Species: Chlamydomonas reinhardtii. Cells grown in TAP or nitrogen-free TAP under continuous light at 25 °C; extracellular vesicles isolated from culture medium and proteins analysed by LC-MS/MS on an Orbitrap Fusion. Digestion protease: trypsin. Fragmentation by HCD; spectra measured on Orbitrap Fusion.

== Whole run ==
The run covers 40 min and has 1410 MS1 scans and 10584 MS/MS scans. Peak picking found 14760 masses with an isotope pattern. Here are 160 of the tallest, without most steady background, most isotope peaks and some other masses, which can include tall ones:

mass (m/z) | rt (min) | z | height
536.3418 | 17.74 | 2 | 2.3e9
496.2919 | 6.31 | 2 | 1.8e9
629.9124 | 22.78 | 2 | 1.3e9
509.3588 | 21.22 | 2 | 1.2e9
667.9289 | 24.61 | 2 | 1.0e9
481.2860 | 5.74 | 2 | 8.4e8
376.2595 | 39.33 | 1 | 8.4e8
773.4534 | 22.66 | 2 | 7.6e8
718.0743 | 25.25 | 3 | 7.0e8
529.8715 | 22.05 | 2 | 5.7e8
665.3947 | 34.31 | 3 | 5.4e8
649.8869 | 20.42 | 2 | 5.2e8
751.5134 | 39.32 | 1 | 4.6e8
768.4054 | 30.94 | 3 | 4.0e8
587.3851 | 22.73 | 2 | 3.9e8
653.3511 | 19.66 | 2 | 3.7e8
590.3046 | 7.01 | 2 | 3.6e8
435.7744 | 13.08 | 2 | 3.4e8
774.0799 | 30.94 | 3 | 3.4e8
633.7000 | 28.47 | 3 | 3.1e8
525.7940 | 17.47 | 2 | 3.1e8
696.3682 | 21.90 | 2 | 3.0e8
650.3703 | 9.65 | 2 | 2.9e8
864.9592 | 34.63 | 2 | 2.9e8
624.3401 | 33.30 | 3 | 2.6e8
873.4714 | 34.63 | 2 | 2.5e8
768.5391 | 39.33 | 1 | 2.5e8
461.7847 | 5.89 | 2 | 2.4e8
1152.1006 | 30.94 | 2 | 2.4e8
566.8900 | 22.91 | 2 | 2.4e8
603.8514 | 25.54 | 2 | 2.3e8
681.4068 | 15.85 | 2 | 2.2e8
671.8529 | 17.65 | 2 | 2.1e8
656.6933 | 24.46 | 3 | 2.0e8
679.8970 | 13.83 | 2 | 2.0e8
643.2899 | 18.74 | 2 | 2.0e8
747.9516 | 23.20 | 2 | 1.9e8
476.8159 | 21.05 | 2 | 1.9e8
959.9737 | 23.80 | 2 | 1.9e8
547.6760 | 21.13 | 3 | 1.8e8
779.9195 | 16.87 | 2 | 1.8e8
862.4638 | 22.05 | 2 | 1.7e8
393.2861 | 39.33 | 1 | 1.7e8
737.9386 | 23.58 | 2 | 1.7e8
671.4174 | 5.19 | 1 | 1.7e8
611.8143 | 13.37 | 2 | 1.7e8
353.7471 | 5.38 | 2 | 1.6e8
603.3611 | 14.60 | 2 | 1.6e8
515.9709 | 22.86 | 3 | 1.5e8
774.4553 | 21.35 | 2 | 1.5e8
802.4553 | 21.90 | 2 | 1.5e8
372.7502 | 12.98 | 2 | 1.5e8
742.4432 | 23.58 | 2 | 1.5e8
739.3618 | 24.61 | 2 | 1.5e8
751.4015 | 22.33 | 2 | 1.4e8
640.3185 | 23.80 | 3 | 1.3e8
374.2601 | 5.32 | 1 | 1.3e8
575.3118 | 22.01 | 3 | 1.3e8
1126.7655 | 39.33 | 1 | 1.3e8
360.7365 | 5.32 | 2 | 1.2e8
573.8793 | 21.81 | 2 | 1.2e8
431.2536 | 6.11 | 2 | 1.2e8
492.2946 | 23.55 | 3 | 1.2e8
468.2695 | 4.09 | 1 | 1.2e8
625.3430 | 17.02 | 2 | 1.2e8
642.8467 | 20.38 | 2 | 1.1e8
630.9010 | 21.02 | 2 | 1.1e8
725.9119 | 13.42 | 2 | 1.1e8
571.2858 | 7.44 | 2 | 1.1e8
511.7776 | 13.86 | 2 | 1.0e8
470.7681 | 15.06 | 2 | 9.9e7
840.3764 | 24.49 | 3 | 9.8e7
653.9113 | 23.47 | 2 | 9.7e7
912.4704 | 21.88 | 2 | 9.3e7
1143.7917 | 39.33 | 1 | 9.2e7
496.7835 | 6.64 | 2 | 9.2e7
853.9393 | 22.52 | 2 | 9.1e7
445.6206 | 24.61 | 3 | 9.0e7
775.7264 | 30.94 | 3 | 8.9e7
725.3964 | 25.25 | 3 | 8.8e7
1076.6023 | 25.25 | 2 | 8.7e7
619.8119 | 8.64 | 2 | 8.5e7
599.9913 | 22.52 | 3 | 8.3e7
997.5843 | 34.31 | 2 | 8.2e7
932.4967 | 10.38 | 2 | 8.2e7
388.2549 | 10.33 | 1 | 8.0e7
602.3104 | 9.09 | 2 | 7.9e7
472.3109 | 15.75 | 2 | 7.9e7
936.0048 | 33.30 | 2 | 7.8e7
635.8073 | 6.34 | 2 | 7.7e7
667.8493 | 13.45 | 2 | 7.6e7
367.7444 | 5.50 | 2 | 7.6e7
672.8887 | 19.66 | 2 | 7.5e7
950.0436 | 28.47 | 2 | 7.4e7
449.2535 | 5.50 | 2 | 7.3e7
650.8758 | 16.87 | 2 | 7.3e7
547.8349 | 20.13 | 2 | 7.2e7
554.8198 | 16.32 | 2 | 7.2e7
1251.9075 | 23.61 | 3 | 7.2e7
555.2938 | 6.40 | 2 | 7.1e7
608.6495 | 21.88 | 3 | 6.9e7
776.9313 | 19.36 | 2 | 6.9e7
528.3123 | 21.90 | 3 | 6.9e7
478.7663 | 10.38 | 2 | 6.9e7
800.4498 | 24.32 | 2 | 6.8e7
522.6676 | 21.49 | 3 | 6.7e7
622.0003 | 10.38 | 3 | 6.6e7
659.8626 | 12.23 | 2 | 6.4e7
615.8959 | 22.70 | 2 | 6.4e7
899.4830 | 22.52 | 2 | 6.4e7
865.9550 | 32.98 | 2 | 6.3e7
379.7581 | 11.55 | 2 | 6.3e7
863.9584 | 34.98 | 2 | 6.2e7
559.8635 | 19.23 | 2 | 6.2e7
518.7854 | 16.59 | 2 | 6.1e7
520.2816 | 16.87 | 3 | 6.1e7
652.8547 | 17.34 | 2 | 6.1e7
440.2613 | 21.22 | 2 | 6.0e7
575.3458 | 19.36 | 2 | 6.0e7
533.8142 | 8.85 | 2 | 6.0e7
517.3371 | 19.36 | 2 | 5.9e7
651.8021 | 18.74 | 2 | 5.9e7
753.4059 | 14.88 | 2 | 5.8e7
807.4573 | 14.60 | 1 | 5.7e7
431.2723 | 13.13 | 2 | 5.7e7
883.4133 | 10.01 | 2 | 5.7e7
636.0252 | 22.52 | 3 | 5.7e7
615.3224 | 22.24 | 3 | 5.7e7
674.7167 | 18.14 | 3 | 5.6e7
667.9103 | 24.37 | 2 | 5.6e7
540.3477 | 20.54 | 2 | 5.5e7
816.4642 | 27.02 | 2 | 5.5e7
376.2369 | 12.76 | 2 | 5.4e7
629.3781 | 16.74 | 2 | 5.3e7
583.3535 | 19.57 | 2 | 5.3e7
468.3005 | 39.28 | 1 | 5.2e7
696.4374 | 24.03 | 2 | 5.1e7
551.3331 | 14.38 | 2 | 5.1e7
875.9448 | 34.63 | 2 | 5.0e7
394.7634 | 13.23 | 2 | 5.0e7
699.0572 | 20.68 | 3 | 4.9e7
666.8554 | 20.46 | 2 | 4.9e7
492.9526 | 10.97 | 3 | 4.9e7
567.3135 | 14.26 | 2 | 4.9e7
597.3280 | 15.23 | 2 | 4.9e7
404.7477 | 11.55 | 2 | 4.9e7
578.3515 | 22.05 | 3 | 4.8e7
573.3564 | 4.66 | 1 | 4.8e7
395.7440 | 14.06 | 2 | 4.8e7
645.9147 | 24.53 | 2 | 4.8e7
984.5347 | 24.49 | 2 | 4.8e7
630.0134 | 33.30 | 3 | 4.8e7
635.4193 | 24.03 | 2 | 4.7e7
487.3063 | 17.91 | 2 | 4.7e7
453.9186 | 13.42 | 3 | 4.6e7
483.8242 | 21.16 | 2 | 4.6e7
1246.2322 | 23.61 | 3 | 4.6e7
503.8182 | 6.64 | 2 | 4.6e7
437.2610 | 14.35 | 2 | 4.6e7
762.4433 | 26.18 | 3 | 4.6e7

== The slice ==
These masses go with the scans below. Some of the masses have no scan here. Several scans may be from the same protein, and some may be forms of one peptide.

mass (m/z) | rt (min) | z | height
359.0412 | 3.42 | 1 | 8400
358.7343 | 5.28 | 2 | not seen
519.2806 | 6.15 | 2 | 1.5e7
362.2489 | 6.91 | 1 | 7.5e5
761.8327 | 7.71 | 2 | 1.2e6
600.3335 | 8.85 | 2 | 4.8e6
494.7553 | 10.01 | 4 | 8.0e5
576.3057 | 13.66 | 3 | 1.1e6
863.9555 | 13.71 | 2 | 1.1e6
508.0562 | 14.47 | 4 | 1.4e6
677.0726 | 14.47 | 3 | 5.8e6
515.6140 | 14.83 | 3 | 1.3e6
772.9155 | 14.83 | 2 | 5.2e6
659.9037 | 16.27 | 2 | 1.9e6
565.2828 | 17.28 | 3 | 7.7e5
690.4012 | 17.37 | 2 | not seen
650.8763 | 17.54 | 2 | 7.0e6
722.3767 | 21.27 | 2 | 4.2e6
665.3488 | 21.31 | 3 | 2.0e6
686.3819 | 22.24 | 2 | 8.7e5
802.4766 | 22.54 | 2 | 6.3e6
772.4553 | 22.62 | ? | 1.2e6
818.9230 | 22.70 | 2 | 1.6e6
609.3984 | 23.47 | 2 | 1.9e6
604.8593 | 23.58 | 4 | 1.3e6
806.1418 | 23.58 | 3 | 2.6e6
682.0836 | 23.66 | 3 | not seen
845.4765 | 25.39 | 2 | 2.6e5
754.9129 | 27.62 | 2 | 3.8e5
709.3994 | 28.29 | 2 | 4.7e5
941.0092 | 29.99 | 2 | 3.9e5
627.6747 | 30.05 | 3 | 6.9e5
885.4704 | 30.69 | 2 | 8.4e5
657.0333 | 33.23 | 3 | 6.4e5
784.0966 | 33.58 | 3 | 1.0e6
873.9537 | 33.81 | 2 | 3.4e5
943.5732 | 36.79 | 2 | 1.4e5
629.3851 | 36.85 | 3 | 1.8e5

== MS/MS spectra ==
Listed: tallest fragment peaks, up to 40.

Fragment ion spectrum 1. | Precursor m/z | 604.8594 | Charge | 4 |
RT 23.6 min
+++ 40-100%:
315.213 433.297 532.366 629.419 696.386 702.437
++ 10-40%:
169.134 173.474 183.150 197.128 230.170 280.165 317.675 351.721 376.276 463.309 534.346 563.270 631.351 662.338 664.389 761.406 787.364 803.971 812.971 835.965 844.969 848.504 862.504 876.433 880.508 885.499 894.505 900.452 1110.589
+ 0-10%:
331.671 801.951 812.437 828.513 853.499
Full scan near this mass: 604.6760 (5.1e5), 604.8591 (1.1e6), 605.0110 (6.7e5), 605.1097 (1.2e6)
Top candidate: (tmt)-GM(ox)EVVDTGK(tmt)PLSVPVGK(tmt), confident
Source protein: ATP synthase subunit beta, chloroplastic (atpB, P06541)
Assigned peaks:
169.134,internal VP-28
197.128,internal VP
230.170,whole tag
315.213,y4^2
376.276,y1
433.297,y2
532.366,y3
563.270,b3
629.419,y4
662.338,b4
696.386,b9^2
761.406,b5
812.437,b6-64
828.513,y12^2
835.965,b12-18^2
844.969,b12^2
876.433,b6
885.499,b13-18^2
894.505,b13^2

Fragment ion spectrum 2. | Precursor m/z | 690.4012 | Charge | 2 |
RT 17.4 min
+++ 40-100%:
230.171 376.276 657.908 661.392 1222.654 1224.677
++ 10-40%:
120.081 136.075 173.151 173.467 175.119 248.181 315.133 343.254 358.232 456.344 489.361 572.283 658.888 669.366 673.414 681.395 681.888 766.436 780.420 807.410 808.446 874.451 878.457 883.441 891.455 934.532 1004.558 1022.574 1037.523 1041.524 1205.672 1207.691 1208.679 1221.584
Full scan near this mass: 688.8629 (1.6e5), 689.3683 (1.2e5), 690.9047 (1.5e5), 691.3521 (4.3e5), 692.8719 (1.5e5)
Top candidate: unidentified

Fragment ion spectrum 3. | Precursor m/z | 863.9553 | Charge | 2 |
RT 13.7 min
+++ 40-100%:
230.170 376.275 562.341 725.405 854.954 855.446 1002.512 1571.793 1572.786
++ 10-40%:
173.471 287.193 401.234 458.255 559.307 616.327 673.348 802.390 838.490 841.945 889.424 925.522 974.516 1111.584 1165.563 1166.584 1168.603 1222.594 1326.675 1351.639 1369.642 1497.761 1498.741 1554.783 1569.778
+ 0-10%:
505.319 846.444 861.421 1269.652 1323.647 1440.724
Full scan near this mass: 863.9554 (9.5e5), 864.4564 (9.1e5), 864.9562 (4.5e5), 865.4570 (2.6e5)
Top candidate: (tmt)-GNGTGGESIYGEK(tmt), confident
Source protein: Peptidyl-prolyl cis-trans isomerase (CHLRE_01g002300v5, A8JD64)
Assigned peaks:
230.170,whole tag
287.193,b1
376.275,y1
401.234,b2
458.255,b3
505.319,y2
559.307,b4
562.341,y3
616.327,b5
673.348,b6
725.405,y4
802.390,b7
838.490,y5
854.954,prec-18^2
855.446,prec-17^2
889.424,b8
925.522,y6
974.516,a9
1002.512,b9
1111.584,y8
1165.563,b10
1168.603,y9
1222.594,b11
1269.652,y10
1323.647,a12
1326.675,y11
1351.639,b12
1440.724,y12

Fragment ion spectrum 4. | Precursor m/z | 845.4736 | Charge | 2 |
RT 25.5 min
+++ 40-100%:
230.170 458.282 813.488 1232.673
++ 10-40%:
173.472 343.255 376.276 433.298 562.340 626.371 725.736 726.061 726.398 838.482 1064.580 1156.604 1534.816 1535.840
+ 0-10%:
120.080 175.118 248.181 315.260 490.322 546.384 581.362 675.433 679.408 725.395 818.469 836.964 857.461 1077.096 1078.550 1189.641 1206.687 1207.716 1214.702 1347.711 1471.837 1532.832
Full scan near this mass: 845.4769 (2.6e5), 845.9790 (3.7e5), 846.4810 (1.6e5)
Top candidate: (tmt)-LDPAPEYLEGK(tmt), probable
Source protein: Intraflagellar transport protein 56 (DYF13, A8JA42)
Assigned peaks:
230.170,whole tag
315.260,a1
343.255,b1
376.276,y1
433.298,y2
458.282,b2
562.340,y3
626.371,b4
836.964,prec-17^2
838.482,y5
1064.580,y7
1232.673,y9
1347.711,y10

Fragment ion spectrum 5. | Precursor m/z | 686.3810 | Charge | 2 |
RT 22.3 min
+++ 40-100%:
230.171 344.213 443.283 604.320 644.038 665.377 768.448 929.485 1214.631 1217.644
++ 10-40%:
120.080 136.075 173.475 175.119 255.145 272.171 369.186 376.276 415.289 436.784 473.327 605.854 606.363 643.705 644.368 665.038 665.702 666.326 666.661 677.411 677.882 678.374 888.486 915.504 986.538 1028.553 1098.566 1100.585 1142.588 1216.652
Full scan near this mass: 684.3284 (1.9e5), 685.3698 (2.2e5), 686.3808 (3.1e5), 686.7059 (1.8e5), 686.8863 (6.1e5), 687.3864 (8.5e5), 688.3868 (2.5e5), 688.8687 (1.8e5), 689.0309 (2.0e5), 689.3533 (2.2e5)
Top candidate: (tmt)-NVPIDFANPR, confident
Source protein: Pherophorin domain-containing protein (CHLRE_06g254100v5, A0A2K3DM66)
Assigned peaks:
120.080,immonium F
175.119,y1
230.171,whole tag
255.145,y2-17
272.171,y2
344.213,b1
369.186,y3-17
415.289,a2
443.283,b2
604.320,y5
768.448,b5
915.504,b6
929.485,y8
1028.553,y9
1100.585,b8

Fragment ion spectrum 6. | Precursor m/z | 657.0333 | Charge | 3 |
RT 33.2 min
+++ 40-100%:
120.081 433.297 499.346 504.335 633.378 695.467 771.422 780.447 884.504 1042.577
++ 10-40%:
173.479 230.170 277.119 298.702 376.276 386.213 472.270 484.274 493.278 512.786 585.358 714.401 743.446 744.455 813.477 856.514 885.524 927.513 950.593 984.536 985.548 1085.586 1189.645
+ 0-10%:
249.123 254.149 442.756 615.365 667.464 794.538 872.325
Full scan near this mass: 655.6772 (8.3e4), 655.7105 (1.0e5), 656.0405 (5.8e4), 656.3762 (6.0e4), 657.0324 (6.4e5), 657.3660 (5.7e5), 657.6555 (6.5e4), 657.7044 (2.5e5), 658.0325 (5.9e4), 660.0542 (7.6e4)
Top candidate: (tmt)-GGQLEGITGFFEAGK(tmt), confident
Source protein: ABC transporter domain-containing protein (CHLRE_05g241350v5, A0A2K3DT81)
Assigned peaks:
120.081,immonium F
230.170,whole tag
249.123,internal FE-28
277.119,internal FE
376.276,y1
433.297,y2
472.270,b3
504.335,y3
585.358,b4
615.365,y4-18
633.378,y4
714.401,b5
771.422,b6
780.447,y5
856.514,a7
884.504,b7
927.513,y6
984.536,y7
985.548,b8
1042.577,b9
1085.586,y8
1189.645,b10

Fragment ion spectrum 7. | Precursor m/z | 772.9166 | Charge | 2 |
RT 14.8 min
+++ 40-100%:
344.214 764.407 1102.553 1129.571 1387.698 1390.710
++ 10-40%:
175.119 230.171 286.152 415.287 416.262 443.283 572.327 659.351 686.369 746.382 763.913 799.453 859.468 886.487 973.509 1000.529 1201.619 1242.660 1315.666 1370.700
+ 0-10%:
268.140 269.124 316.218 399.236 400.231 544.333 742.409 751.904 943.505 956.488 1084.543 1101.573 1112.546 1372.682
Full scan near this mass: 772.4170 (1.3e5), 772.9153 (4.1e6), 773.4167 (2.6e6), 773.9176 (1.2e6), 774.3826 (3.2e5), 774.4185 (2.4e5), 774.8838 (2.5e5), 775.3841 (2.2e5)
Top candidate: (tmt)-NVENLSGGELQR, confident
Source protein: Uncharacterized protein (CHLRE_09g409350v5, A0A2K3DFI2)
Assigned peaks:
175.119,y1
230.171,whole tag
286.152,y2-17
316.218,a1
344.214,b1
399.236,y3-17
415.287,a2
416.262,y3
443.283,b2
544.333,a3
572.327,b3
659.351,y6
686.369,b4
746.382,y7
763.913,prec-18^2
764.407,prec-17^2
799.453,b5
859.468,y8
886.487,b6
943.505,b7
956.488,y9-17
973.509,y9
1000.529,b8
1084.543,y10-18
1101.573,a9
1102.553,y10
1112.546,b9-17
1129.571,b9
1201.619,y11
1242.660,b10

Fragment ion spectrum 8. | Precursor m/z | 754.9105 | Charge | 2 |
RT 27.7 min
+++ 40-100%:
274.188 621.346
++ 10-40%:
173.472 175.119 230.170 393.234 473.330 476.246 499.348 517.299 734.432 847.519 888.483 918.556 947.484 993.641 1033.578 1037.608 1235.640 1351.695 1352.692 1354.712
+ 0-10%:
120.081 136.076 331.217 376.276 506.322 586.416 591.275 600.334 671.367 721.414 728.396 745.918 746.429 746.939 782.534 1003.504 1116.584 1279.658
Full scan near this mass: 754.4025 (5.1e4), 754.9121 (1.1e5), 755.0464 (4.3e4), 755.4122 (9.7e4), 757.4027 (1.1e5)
Top candidate: (tmt)-YLDLIAN(deam)SDVR, confident
Source protein: Lysine--tRNA ligase (CHLRE_03g160500v5, A8J7C8)
Assigned peaks:
136.076,immonium Y
175.119,y1
230.170,whole tag
274.188,y2
393.234,b1
476.246,y4
506.322,b2
591.275,y5
621.346,b3
734.432,b4
847.519,b5
888.483,y8
918.556,b6
1003.504,y9
1033.578,b7
1116.584,y10
1235.640,b9

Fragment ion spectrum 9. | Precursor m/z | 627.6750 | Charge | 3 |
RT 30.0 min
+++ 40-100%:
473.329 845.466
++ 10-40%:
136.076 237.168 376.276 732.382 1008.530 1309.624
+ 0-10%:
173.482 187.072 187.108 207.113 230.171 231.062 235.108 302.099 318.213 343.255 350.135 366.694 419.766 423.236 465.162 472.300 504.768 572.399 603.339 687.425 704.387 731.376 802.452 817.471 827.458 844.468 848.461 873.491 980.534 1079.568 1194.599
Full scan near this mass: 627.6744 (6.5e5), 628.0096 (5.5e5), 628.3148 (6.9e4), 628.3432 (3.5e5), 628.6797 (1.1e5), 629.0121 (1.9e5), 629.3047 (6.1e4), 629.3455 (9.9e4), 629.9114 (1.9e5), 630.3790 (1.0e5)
Top candidate: (tmt)-IEMELYADDVPK(tmt), confident
Source protein: Peptidyl-prolyl cis-trans isomerase (CHLRE_01g002300v5, A8JD64)
Assigned peaks:
136.076,immonium Y
187.072,internal AD
207.113,internal YA-28
230.171,whole tag
231.062,internal DD
235.108,internal YA
237.168,y2^2
302.099,internal ADD
343.255,b1
350.135,internal YAD
376.276,y1
465.162,internal YADD
472.300,b2
473.329,y2
572.399,y3
603.339,b3
687.425,y4
704.387,a4
732.382,b4
802.452,y5
817.471,a5
827.458,b5-18
845.466,b5
873.491,y6
980.534,a6
1008.530,b6
1079.568,b7
1194.599,b8
1309.624,b9

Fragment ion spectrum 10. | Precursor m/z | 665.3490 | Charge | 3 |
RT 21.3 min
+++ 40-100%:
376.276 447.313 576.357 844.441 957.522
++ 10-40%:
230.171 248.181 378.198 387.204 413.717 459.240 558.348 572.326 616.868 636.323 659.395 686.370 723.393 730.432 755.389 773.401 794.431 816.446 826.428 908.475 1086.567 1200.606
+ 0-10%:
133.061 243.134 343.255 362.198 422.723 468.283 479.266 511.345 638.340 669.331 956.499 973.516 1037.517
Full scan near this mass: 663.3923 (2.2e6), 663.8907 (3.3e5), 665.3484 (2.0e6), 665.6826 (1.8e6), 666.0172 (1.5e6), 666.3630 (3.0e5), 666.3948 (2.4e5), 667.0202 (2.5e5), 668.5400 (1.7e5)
Top candidate: (tmt)-NDINSALENAM(ox)EAK(tmt), confident
Source protein: Uncharacterized protein (CHLRE_07g335750v5, A8JCJ2)
Assigned peaks:
230.171,whole tag
243.134,internal LE
362.198,y4^2
376.276,y1
447.313,y2
459.240,b2
558.348,y3-18
572.326,b3
576.357,y3
659.395,y4-64
686.370,b4
723.393,y4
730.432,y5-64
755.389,b5-18
773.401,b5
794.431,y5
816.446,a6
826.428,b6-18
844.441,b6
908.475,y6
957.522,b7
973.516,y7-64
1037.517,y7
1086.567,b8
1200.606,b9

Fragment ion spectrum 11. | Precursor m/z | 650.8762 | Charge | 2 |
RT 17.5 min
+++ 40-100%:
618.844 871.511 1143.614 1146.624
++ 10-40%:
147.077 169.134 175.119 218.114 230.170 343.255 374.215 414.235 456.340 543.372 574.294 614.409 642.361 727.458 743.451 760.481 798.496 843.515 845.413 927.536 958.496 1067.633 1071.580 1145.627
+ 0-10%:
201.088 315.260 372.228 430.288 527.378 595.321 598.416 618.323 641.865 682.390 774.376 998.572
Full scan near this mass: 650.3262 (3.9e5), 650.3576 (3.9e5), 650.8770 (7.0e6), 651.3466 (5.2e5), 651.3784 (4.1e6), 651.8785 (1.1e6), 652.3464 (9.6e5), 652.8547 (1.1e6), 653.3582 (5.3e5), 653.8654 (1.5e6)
Top candidate: (tmt)-LLAAEAEAQR, confident
Source protein: V-type proton ATPase subunit G (CHLRE_11g468550v5, A8JC42)
Assigned peaks:
175.119,y1
230.170,whole tag
315.260,a1
343.255,b1
374.215,y3
456.340,b2
527.378,b3
574.294,y5
598.416,b4
641.865,prec-18^2
642.361,prec-17^2
727.458,b5
774.376,y7
798.496,b6
845.413,y8
927.536,b7
958.496,y9
998.572,b8

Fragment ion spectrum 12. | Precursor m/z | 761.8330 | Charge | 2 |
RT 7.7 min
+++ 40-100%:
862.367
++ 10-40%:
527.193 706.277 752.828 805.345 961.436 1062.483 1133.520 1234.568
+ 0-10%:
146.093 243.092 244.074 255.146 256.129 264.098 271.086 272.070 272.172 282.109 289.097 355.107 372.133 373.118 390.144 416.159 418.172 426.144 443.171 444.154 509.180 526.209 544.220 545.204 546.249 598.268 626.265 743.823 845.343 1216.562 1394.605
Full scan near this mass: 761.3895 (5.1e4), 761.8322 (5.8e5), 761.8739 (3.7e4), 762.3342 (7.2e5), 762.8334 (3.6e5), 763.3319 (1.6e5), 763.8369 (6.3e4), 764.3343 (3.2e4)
Top candidate: QC(cam)TATVGVC(cam)GGC(cam)PR, confident
Source protein: Pherophorin domain-containing protein (CHLRE_08g364950v5, A0A2K3DGV5)
Assigned peaks:
255.146,y2-17
271.086,b2-18
272.070,b2-17
272.172,y2
289.097,b2
372.133,b3-18
373.118,b3-17
390.144,b3
443.171,b4-18
444.154,b4-17
544.220,b5-18
545.204,b5-17
546.249,y5
706.277,y6
752.828,prec-18^2
805.345,y7
845.343,y8-17
862.367,y8
961.436,y9
1062.483,y10
1133.520,y11
1216.562,y12-18
1234.568,y12
1394.605,y13

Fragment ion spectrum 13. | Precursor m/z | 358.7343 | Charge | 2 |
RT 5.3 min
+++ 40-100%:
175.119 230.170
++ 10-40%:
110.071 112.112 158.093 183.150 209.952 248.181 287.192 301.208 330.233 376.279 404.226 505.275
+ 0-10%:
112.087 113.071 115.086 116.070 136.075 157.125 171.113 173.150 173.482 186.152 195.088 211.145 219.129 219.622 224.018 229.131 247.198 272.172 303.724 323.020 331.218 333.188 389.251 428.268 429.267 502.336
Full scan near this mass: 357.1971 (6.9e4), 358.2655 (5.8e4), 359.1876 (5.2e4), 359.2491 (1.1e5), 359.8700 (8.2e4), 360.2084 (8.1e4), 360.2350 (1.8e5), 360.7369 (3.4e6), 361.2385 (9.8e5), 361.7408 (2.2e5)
Top candidate: unidentified

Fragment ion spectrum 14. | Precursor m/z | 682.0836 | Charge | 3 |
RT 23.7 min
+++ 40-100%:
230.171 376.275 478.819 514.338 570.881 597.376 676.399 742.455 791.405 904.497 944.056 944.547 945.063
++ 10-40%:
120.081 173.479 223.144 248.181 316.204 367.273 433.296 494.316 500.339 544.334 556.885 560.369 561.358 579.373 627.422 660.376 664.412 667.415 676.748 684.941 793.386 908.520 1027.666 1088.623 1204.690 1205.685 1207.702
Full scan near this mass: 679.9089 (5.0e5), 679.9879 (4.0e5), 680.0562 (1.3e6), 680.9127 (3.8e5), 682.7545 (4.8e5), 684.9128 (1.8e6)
Top candidate: (tmt)-K(tmt)QLQAIIDDQGK(tmt), confident
Source protein: Kinesin-like protein FLA10 (FLA10, P46869)
Assigned peaks:
230.171,whole tag
376.275,y1
433.296,y2
478.819,b4^2
514.338,b5^2
544.334,y3-17
561.358,y3
570.881,b6^2
627.422,b7^2
676.399,prec-17^3
684.941,b8^2
742.455,b9^2
791.405,y5
904.497,y6
1027.666,b5
1088.623,y8

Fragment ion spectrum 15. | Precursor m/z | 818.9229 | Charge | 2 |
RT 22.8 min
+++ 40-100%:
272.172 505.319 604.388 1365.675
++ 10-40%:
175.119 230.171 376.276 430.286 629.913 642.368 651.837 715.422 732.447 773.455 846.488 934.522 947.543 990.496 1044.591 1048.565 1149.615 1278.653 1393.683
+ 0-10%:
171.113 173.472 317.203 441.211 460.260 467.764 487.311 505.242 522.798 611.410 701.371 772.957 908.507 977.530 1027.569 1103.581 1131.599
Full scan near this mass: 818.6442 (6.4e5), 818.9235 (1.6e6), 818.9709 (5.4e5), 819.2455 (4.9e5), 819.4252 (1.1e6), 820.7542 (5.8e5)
Top candidate: (tmt)-TELSQSDIFDPR, probable
Source protein: Eukaryotic release factor 1 (CHLRE_13g587050v5, Q8VZZ5)
Assigned peaks:
175.119,y1
230.171,whole tag
272.172,y2
460.260,b2
642.368,b4-18
990.496,b7
1103.581,b8
1365.675,b10

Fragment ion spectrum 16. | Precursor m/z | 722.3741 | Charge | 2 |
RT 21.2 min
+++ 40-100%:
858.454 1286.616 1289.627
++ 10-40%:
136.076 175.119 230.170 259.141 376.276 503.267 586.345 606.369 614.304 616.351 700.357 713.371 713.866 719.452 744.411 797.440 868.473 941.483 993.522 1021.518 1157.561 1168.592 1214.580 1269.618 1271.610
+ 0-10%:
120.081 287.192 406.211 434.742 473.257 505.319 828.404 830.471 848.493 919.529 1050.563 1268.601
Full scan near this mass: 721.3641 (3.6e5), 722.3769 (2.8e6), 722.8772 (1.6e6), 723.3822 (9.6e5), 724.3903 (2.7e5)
Top candidate: (tmt)-GSELQNYFTR, confident
Source protein: Uncharacterized protein (CHLRE_09g409350v5, A0A2K3DFI2)
Assigned peaks:
120.081,immonium F
136.076,immonium Y
175.119,y1
230.170,whole tag
259.141,y2-17
287.192,b1
406.211,y3-17
503.267,b3
616.351,b4
713.371,prec-18^2
713.866,prec-17^2
744.411,b5
828.404,y6
858.454,b6
941.483,y7
993.522,a7
1021.518,b7
1157.561,y9
1168.592,b8

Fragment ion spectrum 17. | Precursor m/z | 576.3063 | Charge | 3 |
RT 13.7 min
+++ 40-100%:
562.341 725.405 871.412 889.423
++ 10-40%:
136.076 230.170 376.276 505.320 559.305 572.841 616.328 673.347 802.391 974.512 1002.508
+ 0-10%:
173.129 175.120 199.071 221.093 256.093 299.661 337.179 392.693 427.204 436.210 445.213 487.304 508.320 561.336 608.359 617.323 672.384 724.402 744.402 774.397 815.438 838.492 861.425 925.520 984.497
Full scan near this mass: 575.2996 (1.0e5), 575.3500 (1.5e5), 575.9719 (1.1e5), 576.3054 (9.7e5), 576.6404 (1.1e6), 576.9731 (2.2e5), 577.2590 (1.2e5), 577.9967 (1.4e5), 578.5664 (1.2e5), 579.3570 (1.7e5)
The same neutral mass as scan 3, in a different charge state and at about the same time. Shared peaks include scan 3's b8, b9, y1, y2, y3, y4, y5 and y6.
Top candidate: (tmt)-GNGTGGESIYGEK(tmt), confident
Source protein: Peptidyl-prolyl cis-trans isomerase (CHLRE_01g002300v5, A8JD64)
Assigned peaks:
136.076,immonium Y
221.093,internal YG
230.170,whole tag
376.276,y1
487.304,y2-18
505.320,y2
559.305,b4
562.341,y3
616.328,b5
673.347,b6
725.405,y4
774.397,a7
802.391,b7
838.492,y5
861.425,a8
871.412,b8-18
889.423,b8
925.520,y6
974.512,a9
984.497,b9-18
1002.508,b9

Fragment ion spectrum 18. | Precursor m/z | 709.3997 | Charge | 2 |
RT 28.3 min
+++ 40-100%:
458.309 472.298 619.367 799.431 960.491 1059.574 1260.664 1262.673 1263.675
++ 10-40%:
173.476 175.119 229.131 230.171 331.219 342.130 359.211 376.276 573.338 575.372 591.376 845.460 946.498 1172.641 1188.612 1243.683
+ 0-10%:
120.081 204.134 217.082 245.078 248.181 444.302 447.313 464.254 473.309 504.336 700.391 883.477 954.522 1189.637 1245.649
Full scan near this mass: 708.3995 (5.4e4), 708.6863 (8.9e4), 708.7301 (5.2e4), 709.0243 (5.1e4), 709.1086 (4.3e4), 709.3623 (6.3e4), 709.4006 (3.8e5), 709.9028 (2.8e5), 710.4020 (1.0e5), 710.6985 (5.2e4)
Top candidate: (tmt)-ELFPEDVIAR, confident
Source protein: alanine transaminase (CHLRE_06g284700v5, A0A2K3DPY9)
Assigned peaks:
120.081,immonium F
175.119,y1
217.082,internal ED-28
229.131,y2-17
230.171,whole tag
245.078,internal ED
331.219,a1
342.130,internal PED
359.211,b1
444.302,a2
458.309,y4
472.298,b2
573.338,y5
591.376,a3
619.367,b3
700.391,prec-18^2
799.431,y7
845.460,b5
946.498,y8
960.491,b6
1172.641,b8
1243.683,b9

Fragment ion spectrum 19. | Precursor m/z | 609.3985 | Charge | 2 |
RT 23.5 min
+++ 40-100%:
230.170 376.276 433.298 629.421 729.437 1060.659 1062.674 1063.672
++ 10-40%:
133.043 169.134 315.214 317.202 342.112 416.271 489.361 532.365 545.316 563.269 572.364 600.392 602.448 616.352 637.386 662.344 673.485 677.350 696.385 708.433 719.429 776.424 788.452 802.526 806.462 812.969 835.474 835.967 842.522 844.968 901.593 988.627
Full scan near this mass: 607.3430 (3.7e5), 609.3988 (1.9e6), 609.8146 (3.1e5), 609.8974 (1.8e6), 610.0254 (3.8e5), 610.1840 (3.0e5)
Top candidate: (tmt)-SVEALIK(tmt), confident
Source protein: Uncharacterized protein (CHLRE_03g206750v5, A0A2K3DYY4)
Assigned peaks:
230.170,whole tag
317.202,b1
376.276,y1
416.271,b2
489.361,y2
545.316,b3
600.392,prec-18^2
602.448,y3
616.352,b4
673.485,y4
729.437,b5
802.526,y5
842.522,b6
901.593,y6

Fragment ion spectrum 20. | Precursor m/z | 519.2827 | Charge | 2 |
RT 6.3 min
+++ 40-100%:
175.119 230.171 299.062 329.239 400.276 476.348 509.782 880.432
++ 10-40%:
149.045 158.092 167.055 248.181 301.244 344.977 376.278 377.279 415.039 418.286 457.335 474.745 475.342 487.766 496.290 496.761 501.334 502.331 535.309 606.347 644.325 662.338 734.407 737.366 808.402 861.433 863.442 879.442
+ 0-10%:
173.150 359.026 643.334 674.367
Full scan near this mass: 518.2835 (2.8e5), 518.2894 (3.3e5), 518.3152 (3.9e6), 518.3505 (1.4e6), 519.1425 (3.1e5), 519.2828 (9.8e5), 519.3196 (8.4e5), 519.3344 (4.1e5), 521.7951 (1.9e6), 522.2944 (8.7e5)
Top candidate: (tmt)-AAYAQER, confident
Source protein: Gamma-soluble NSF attachment protein (CHLRE_08g385700v5, A0A2K3DIC8)
Assigned peaks:
158.092,y1-17
175.119,y1
230.171,whole tag
535.309,b3
606.347,b4
734.407,b5
737.366,y6
863.442,b6

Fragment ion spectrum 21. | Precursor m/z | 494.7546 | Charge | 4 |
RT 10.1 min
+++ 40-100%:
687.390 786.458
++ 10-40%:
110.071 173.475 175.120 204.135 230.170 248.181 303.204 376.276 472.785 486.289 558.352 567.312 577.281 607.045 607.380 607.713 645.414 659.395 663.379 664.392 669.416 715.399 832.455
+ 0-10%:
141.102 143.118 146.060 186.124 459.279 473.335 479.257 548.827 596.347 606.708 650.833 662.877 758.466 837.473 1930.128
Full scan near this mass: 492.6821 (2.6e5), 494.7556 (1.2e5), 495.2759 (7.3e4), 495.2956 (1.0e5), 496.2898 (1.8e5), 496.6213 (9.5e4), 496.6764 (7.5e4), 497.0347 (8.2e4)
Top candidate: (tmt)-QIHTQHPDNVEC(cam)LR, probable
Source protein: Uncharacterized protein (CHLRE_07g335750v5, A8JCJ2)
Assigned peaks:
110.071,immonium H
175.120,y1
230.170,whole tag
479.257,b6-17^2
577.281,y4
650.833,b9^2
837.473,b5

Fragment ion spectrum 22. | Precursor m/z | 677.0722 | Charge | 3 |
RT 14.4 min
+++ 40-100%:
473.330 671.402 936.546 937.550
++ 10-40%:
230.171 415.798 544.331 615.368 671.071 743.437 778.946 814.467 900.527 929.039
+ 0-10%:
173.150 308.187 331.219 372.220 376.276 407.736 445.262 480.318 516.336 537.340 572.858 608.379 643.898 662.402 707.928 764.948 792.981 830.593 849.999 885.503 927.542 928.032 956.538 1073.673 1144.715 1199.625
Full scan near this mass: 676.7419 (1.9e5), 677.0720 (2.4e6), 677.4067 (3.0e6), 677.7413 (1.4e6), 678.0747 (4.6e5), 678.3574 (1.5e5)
Top candidate: (tmt)-TNVAQAAANEK(tmt)PK(tmt), confident
Source protein: Intraflagellar transport protein 56 (DYF13, A8JA42)
Assigned peaks:
230.171,whole tag
331.219,b1
376.276,y1
415.798,y3^2
445.262,b2
473.330,y2
480.318,y4^2
516.336,a3
537.340,y5^2
544.331,b3
572.858,y6^2
608.379,y7^2
615.368,b4
643.898,y8^2
671.071,prec-18^3
671.402,prec-17^3
707.928,y9^2
778.946,b11^2
792.981,y11^2
814.467,b6
830.593,y3
849.999,y12^2
885.503,b7
956.538,b8
1073.673,y5
1144.715,y6
1199.625,b10

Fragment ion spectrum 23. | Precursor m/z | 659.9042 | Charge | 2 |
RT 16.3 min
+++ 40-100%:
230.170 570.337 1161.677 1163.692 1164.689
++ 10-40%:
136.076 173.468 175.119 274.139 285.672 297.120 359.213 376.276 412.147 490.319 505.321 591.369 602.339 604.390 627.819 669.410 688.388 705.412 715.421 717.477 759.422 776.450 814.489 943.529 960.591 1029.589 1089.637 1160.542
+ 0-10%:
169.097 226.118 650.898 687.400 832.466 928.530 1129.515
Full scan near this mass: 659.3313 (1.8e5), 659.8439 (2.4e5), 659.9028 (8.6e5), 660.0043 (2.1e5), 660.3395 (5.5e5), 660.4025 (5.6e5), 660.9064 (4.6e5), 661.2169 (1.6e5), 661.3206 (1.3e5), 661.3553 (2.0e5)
Top candidate: (tmt)-ESGVIVEK(tmt), confident
Source protein: ATP synthase subunit beta, chloroplastic (atpB, P06541)
Assigned peaks:
230.170,whole tag
359.213,b1
376.276,y1
505.321,y2
602.339,b4
604.390,y3
650.898,prec-18^2
715.421,b5
717.477,y4
814.489,b6
943.529,b7
960.591,y7

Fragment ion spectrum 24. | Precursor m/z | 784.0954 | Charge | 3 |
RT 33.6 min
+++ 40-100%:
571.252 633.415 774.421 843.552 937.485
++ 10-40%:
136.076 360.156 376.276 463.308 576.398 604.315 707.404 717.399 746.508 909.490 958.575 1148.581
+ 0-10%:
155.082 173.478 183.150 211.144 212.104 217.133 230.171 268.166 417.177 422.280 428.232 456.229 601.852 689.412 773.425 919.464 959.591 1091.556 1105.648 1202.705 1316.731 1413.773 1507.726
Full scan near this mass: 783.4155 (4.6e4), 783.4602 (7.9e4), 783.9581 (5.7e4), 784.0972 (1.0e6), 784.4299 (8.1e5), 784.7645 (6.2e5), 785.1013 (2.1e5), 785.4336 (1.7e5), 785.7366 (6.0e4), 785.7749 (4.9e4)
Top candidate: (tmt)-GTSELGYPGGPFDPLGLSK(tmt), confident
Source protein: Chlorophyll a-b binding protein, chloroplastic (LhcI-4, Q75VY7)
Assigned peaks:
136.076,immonium Y
155.082,internal PG
183.150,internal PL-28
211.144,internal PL
212.104,internal PGG
230.171,whole tag
268.166,internal PLG
360.156,internal PFD
376.276,y1
417.177,internal GPFD
422.280,y6^2
463.308,y2
571.252,internal PGGPFD
576.398,y3
601.852,y9^2
604.315,b4
633.415,y4
707.404,y12^2
717.399,b5
774.421,b6
843.552,y6
909.490,a7
937.485,b7
958.575,y7
1091.556,b9
1105.648,y8
1148.581,b10
1202.705,y9
1507.726,b13

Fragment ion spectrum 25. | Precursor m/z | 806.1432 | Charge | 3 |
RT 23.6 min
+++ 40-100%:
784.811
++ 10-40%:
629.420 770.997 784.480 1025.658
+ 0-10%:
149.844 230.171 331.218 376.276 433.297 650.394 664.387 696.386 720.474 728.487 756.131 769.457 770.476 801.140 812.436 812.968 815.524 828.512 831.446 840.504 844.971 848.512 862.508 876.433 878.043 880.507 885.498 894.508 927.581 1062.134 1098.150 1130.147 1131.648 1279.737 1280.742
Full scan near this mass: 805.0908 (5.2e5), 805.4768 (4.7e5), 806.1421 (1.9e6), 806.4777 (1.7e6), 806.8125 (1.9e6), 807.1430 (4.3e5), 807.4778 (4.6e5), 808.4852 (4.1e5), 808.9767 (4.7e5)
Same neutral mass as scan 1, in a different charge state and at about the same time. The peaks in common include that scan's b6, b9^2, b12^2, b13^2, y1, y2, y4 and y12^2.
Top candidate: (tmt)-GM(ox)EVVDTGK(tmt)PLSVPVGK(tmt), confident
Source protein: ATP synthase subunit beta, chloroplastic (atpB, P06541)
Assigned peaks:
230.171,whole tag
376.276,y1
433.297,y2
629.420,y4
696.386,b9^2
720.474,y10^2
728.487,y5
770.997,y11^2
784.811,prec-64^3
812.436,b6-64
815.524,y6
828.512,y12^2
844.971,b12^2
876.433,b6
878.043,y13^2
885.498,b13-18^2
894.508,b13^2
927.581,y14^2
1025.658,y8

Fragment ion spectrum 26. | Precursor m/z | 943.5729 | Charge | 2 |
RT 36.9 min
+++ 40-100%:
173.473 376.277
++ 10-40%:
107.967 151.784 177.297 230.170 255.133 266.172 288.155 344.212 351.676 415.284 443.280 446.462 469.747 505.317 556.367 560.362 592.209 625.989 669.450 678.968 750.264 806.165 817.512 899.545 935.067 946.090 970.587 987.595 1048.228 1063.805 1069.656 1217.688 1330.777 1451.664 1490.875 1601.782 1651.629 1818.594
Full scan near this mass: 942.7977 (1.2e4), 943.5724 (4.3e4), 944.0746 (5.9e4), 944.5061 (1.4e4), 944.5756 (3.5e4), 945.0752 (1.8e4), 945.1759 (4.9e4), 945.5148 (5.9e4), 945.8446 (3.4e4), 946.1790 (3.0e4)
Top candidate: (tmt)-NVLLTEAVQALEK(tmt), confident
Source protein: Uncharacterized protein (CHLRE_02g099000v5, A8I202)
Assigned peaks:
230.170,whole tag
344.212,b1
376.277,y1
415.284,a2
443.280,b2
505.317,y2
556.367,b3
669.450,b4
817.512,y5
899.545,b6
935.067,prec-17^2
970.587,b7
987.595,y7
1069.656,b8
1217.688,y9
1330.777,y10

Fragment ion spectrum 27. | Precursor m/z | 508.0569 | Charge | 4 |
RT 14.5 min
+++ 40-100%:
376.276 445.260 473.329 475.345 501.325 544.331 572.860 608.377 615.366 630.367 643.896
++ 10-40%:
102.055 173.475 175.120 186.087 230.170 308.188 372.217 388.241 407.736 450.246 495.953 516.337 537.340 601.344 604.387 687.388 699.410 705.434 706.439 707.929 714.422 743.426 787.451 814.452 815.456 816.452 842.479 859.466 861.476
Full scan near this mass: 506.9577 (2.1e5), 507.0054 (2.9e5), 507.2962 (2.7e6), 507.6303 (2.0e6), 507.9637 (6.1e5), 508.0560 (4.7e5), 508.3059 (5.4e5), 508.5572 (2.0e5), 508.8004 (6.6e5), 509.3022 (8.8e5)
The same neutral mass as scan 22, in a different charge state and at about the same time. The peaks in common include scan 22's b4, y1, y2, y5^2, y6^2, y7^2, y8^2 and y9^2.
Top candidate: (tmt)-TNVAQAAANEK(tmt)PK(tmt), confident
Source protein: Intraflagellar transport protein 56 (DYF13, A8JA42)
Assigned peaks:
102.055,immonium E
186.087,internal AN
230.170,whole tag
376.276,y1
445.260,b2
473.329,y2
516.337,a3
537.340,y5^2
544.331,b3
572.860,y6^2
608.377,y7^2
615.366,b4
643.896,y8^2
699.410,y9-17^2
707.929,y9^2
743.426,b5
Further peaks fit a co-eluting peptide: (tmt)-ASLEGQTEVK(tmt) [z=3] - b2 388.241, y2 475.345, b3 501.325, y3 604.387, b4 630.367, b5 687.388, y4 705.434

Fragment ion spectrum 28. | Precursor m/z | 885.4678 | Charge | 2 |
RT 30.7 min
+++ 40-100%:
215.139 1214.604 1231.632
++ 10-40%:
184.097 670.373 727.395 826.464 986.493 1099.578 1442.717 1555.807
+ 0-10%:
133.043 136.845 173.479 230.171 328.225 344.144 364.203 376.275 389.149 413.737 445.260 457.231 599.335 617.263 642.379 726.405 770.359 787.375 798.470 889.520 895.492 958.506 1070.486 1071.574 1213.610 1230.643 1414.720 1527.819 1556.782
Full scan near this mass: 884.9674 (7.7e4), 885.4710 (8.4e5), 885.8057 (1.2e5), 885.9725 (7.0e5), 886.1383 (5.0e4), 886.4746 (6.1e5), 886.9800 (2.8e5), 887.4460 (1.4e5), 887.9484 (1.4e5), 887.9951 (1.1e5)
Top candidate: none found

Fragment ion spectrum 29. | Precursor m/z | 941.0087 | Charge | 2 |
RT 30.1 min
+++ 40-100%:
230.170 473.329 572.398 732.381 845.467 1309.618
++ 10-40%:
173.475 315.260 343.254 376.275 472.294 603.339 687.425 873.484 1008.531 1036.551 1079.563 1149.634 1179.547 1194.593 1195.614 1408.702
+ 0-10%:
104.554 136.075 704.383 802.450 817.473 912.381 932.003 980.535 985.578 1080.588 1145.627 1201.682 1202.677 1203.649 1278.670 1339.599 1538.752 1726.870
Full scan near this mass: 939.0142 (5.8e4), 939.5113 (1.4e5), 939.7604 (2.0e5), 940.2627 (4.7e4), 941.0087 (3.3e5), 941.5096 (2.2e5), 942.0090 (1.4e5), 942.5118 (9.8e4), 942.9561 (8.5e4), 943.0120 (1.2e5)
Same neutral mass as scan 9, at another charge and at about the same time. Shared peaks include that scan's b8, b9, y1, y2, y3, y4, y5 and y6.
Top candidate: (tmt)-IEMELYADDVPK(tmt), confident
Source protein: Peptidyl-prolyl cis-trans isomerase (CHLRE_01g002300v5, A8JD64)
Assigned peaks:
136.075,immonium Y
230.170,whole tag
315.260,a1
343.254,b1
376.275,y1
472.294,b2
473.329,y2
572.398,y3
603.339,b3
687.425,y4
704.383,a4
732.381,b4
802.450,y5
817.473,a5
845.467,b5
873.484,y6
932.003,prec-18^2
980.535,a6
1008.531,b6
1036.551,y7
1079.563,b7
1149.634,y8
1194.593,b8
1278.670,y9
1309.618,b9
1408.702,b10
1538.752,y11

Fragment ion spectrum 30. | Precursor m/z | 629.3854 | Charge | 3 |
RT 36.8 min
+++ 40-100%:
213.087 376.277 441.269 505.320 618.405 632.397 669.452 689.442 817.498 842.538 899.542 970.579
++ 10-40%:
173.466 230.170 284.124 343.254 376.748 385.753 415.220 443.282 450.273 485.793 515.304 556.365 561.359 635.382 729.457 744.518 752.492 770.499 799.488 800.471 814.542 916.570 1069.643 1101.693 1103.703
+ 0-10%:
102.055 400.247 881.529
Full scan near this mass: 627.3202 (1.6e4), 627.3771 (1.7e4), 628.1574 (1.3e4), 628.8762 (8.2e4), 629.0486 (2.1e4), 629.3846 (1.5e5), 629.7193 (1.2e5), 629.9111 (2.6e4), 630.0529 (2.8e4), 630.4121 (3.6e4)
Same neutral mass as scan 26, in a different charge state and at about the same time. Recurring here: scan 26's b3, b4, b6, b7, b8, y1, y2 and y5.
Top candidate: (tmt)-NVLLTEAVQALEK(tmt), confident
Source protein: Uncharacterized protein (CHLRE_02g099000v5, A8I202)
Assigned peaks:
102.055,immonium E
230.170,whole tag
376.277,y1
400.247,y5-18^2
415.220,internal LTEA
443.282,b2
450.273,y6-17^2
485.793,y7-17^2
505.320,y2
556.365,b3
618.405,y3
669.452,b4
689.442,y4
752.492,b5-18
770.499,b5
799.488,y5-18
800.471,y5-17
817.498,y5
881.529,b6-18
899.542,b6
916.570,y6
970.579,b7
1069.643,b8

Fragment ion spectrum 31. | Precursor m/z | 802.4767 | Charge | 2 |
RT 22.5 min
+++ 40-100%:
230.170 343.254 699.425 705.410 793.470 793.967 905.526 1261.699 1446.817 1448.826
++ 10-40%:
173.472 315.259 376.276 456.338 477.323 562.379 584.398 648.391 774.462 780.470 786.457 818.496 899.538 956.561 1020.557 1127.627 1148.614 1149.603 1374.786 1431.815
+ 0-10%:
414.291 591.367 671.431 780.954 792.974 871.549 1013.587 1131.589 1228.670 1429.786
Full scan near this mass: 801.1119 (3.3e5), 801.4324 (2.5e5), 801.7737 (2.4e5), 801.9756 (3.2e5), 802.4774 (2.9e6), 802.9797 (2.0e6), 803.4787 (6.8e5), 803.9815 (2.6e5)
Top candidate: (tmt)-LLQDSLGGNTK(tmt), confident
Source protein: Kinesin-like protein FLA10 (FLA10, P46869)
Assigned peaks:
230.170,whole tag
315.259,a1
343.254,b1
376.276,y1
456.338,b2
477.323,y2
584.398,b3
591.367,y3
648.391,y4
671.431,a4
699.425,b4
705.410,y5
786.457,b5
793.470,prec-18^2
793.967,prec-17^2
818.496,y6
871.549,a6
899.538,b6
905.526,y7
956.561,b7
1013.587,b8
1020.557,y8
1127.627,b9
1131.589,y9-17
1148.614,y9
1228.670,b10
1261.699,y10

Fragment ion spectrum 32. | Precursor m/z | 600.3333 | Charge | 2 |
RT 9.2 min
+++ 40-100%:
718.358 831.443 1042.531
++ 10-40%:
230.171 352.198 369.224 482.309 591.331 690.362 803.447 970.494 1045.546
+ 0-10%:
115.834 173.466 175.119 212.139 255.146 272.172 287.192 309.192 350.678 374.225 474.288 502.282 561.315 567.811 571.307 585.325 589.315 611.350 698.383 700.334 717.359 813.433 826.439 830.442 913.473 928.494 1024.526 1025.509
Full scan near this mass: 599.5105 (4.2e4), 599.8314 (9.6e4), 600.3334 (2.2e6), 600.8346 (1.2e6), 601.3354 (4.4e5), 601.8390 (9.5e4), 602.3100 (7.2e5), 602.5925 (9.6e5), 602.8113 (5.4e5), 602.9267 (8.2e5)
Top candidate: (tmt)-GSQSELPPR, confident
Source protein: Pherophorin domain-containing protein (CHLRE_08g364950v5, A0A2K3DGV5)
Assigned peaks:
175.119,y1
230.171,whole tag
255.146,y2-17
272.172,y2
287.192,b1
352.198,y3-17
369.224,y3
374.225,b2
474.288,a3
482.309,y4
502.282,b3
571.307,b4-18
589.315,b4
591.331,prec-18^2
611.350,y5
690.362,a5
698.383,y6
718.358,b5
803.447,a6
813.433,b6-18
826.439,y7
831.443,b6
913.473,y8
928.494,b7

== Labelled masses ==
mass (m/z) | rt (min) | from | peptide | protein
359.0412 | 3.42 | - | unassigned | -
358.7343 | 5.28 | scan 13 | unassigned | -
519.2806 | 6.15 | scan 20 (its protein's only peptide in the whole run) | (tmt)-AAYAQER | Gamma-soluble NSF attachment protein (A0A2K3DIC8) (rests on one peptide)
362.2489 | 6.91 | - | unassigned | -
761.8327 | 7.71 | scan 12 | QC(cam)TATVGVC(cam)GGC(cam)PR | Pherophorin domain-containing protein (A0A2K3DGV5)
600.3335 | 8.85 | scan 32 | (tmt)-GSQSELPPR | Pherophorin domain-containing protein (A0A2K3DGV5)
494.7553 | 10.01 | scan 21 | (tmt)-QIHTQHPDNVEC(cam)LR | Uncharacterized protein (A8JCJ2)
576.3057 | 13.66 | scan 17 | (tmt)-GNGTGGESIYGEK(tmt) | Peptidyl-prolyl cis-trans isomerase (A8JD64)
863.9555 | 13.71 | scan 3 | (tmt)-GNGTGGESIYGEK(tmt) | Peptidyl-prolyl cis-trans isomerase (A8JD64)
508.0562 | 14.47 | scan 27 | (tmt)-TNVAQAAANEK(tmt)PK(tmt) | DYF13
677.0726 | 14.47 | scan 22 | (tmt)-TNVAQAAANEK(tmt)PK(tmt) | DYF13
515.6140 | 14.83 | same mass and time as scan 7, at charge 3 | (tmt)-NVENLSGGELQR | Uncharacterized protein (A0A2K3DFI2)
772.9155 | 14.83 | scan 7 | (tmt)-NVENLSGGELQR | Uncharacterized protein (A0A2K3DFI2)
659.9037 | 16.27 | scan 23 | (tmt)-ESGVIVEK(tmt) | atpB
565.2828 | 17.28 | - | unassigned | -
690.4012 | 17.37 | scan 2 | unassigned | -
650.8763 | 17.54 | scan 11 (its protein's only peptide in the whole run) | (tmt)-LLAAEAEAQR | V-type proton ATPase subunit G (A8JC42) (rests on one peptide)
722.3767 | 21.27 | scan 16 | (tmt)-GSELQNYFTR | Uncharacterized protein (A0A2K3DFI2)
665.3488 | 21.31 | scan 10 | (tmt)-NDINSALENAM(ox)EAK(tmt) | Uncharacterized protein (A8JCJ2)
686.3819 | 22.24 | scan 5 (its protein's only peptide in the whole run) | (tmt)-NVPIDFANPR | Pherophorin domain-containing protein (A0A2K3DM66) (rests on one peptide)
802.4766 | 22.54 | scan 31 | (tmt)-LLQDSLGGNTK(tmt) | FLA10
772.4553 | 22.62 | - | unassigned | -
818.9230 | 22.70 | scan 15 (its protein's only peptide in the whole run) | (tmt)-TELSQSDIFDPR | Eukaryotic release factor 1 (Q8VZZ5) (rests on one peptide)
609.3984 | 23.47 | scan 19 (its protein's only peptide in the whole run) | (tmt)-SVEALIK(tmt) | Uncharacterized protein (A0A2K3DYY4) (rests on one peptide)
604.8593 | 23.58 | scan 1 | (tmt)-GM(ox)EVVDTGK(tmt)PLSVPVGK(tmt) | atpB
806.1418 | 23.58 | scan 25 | (tmt)-GM(ox)EVVDTGK(tmt)PLSVPVGK(tmt) | atpB
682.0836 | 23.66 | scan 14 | (tmt)-K(tmt)QLQAIIDDQGK(tmt) | FLA10
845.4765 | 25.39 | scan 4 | (tmt)-LDPAPEYLEGK(tmt) | DYF13
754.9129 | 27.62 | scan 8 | (tmt)-YLDLIAN(deam)SDVR | Lysine--tRNA ligase (A8J7C8)
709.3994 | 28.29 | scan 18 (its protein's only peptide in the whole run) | (tmt)-ELFPEDVIAR | alanine transaminase (A0A2K3DPY9) (rests on one peptide)
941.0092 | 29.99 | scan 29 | (tmt)-IEMELYADDVPK(tmt) | Peptidyl-prolyl cis-trans isomerase (A8JD64)
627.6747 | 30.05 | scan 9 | (tmt)-IEMELYADDVPK(tmt) | Peptidyl-prolyl cis-trans isomerase (A8JD64)
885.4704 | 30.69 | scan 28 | unassigned | -
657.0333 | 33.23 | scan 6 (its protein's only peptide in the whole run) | (tmt)-GGQLEGITGFFEAGK(tmt) | ABC transporter domain-containing protein (A0A2K3DT81) (rests on one peptide)
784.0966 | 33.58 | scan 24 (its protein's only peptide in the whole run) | (tmt)-GTSELGYPGGPFDPLGLSK(tmt) | LhcI-4 (rests on one peptide)
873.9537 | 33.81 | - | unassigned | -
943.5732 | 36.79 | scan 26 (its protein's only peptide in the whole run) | (tmt)-NVLLTEAVQALEK(tmt) | Uncharacterized protein (A8I202) (rests on one peptide)
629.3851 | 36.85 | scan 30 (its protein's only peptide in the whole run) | (tmt)-NVLLTEAVQALEK(tmt) | Uncharacterized protein (A8I202) (rests on one peptide)

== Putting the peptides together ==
- Scans 1, 23 and 25: 2 peptides of ATP synthase subunit beta, chloroplastic (atpB, P06541). These scans cover residues 78-94 and 208-215 of its 481 residues.
- Scans 3, 9, 17 and 29: 2 peptides of Peptidyl-prolyl cis-trans isomerase (CHLRE_01g002300v5, A8JD64). These scans cover residues 20-31 and 77-89 of its 172 residues.
- Scans 4, 22 and 27: 2 peptides of Intraflagellar transport protein 56 (DYF13, A8JA42). These scans cover residues 14-26 and 490-500 of its 555 residues.
- Scans 7 and 16: 2 peptides of Uncharacterized protein (CHLRE_09g409350v5, A0A2K3DFI2). These scans cover residues 159-168 and 223-234 of its 618 residues.
- Scans 10 and 21: 2 peptides of Uncharacterized protein (CHLRE_07g335750v5, A8JCJ2). These scans cover residues 147-160 and 668-681 of its 782 residues.
- Scans 12 and 32: 2 peptides of Pherophorin domain-containing protein (CHLRE_08g364950v5, A0A2K3DGV5). These scans cover residues 405-418 and 519-527 of its 573 residues.
- Scans 14 and 31: 2 peptides of Kinesin-like protein FLA10 (FLA10, P46869). These scans cover residues 313-323 and 454-465 of its 786 residues.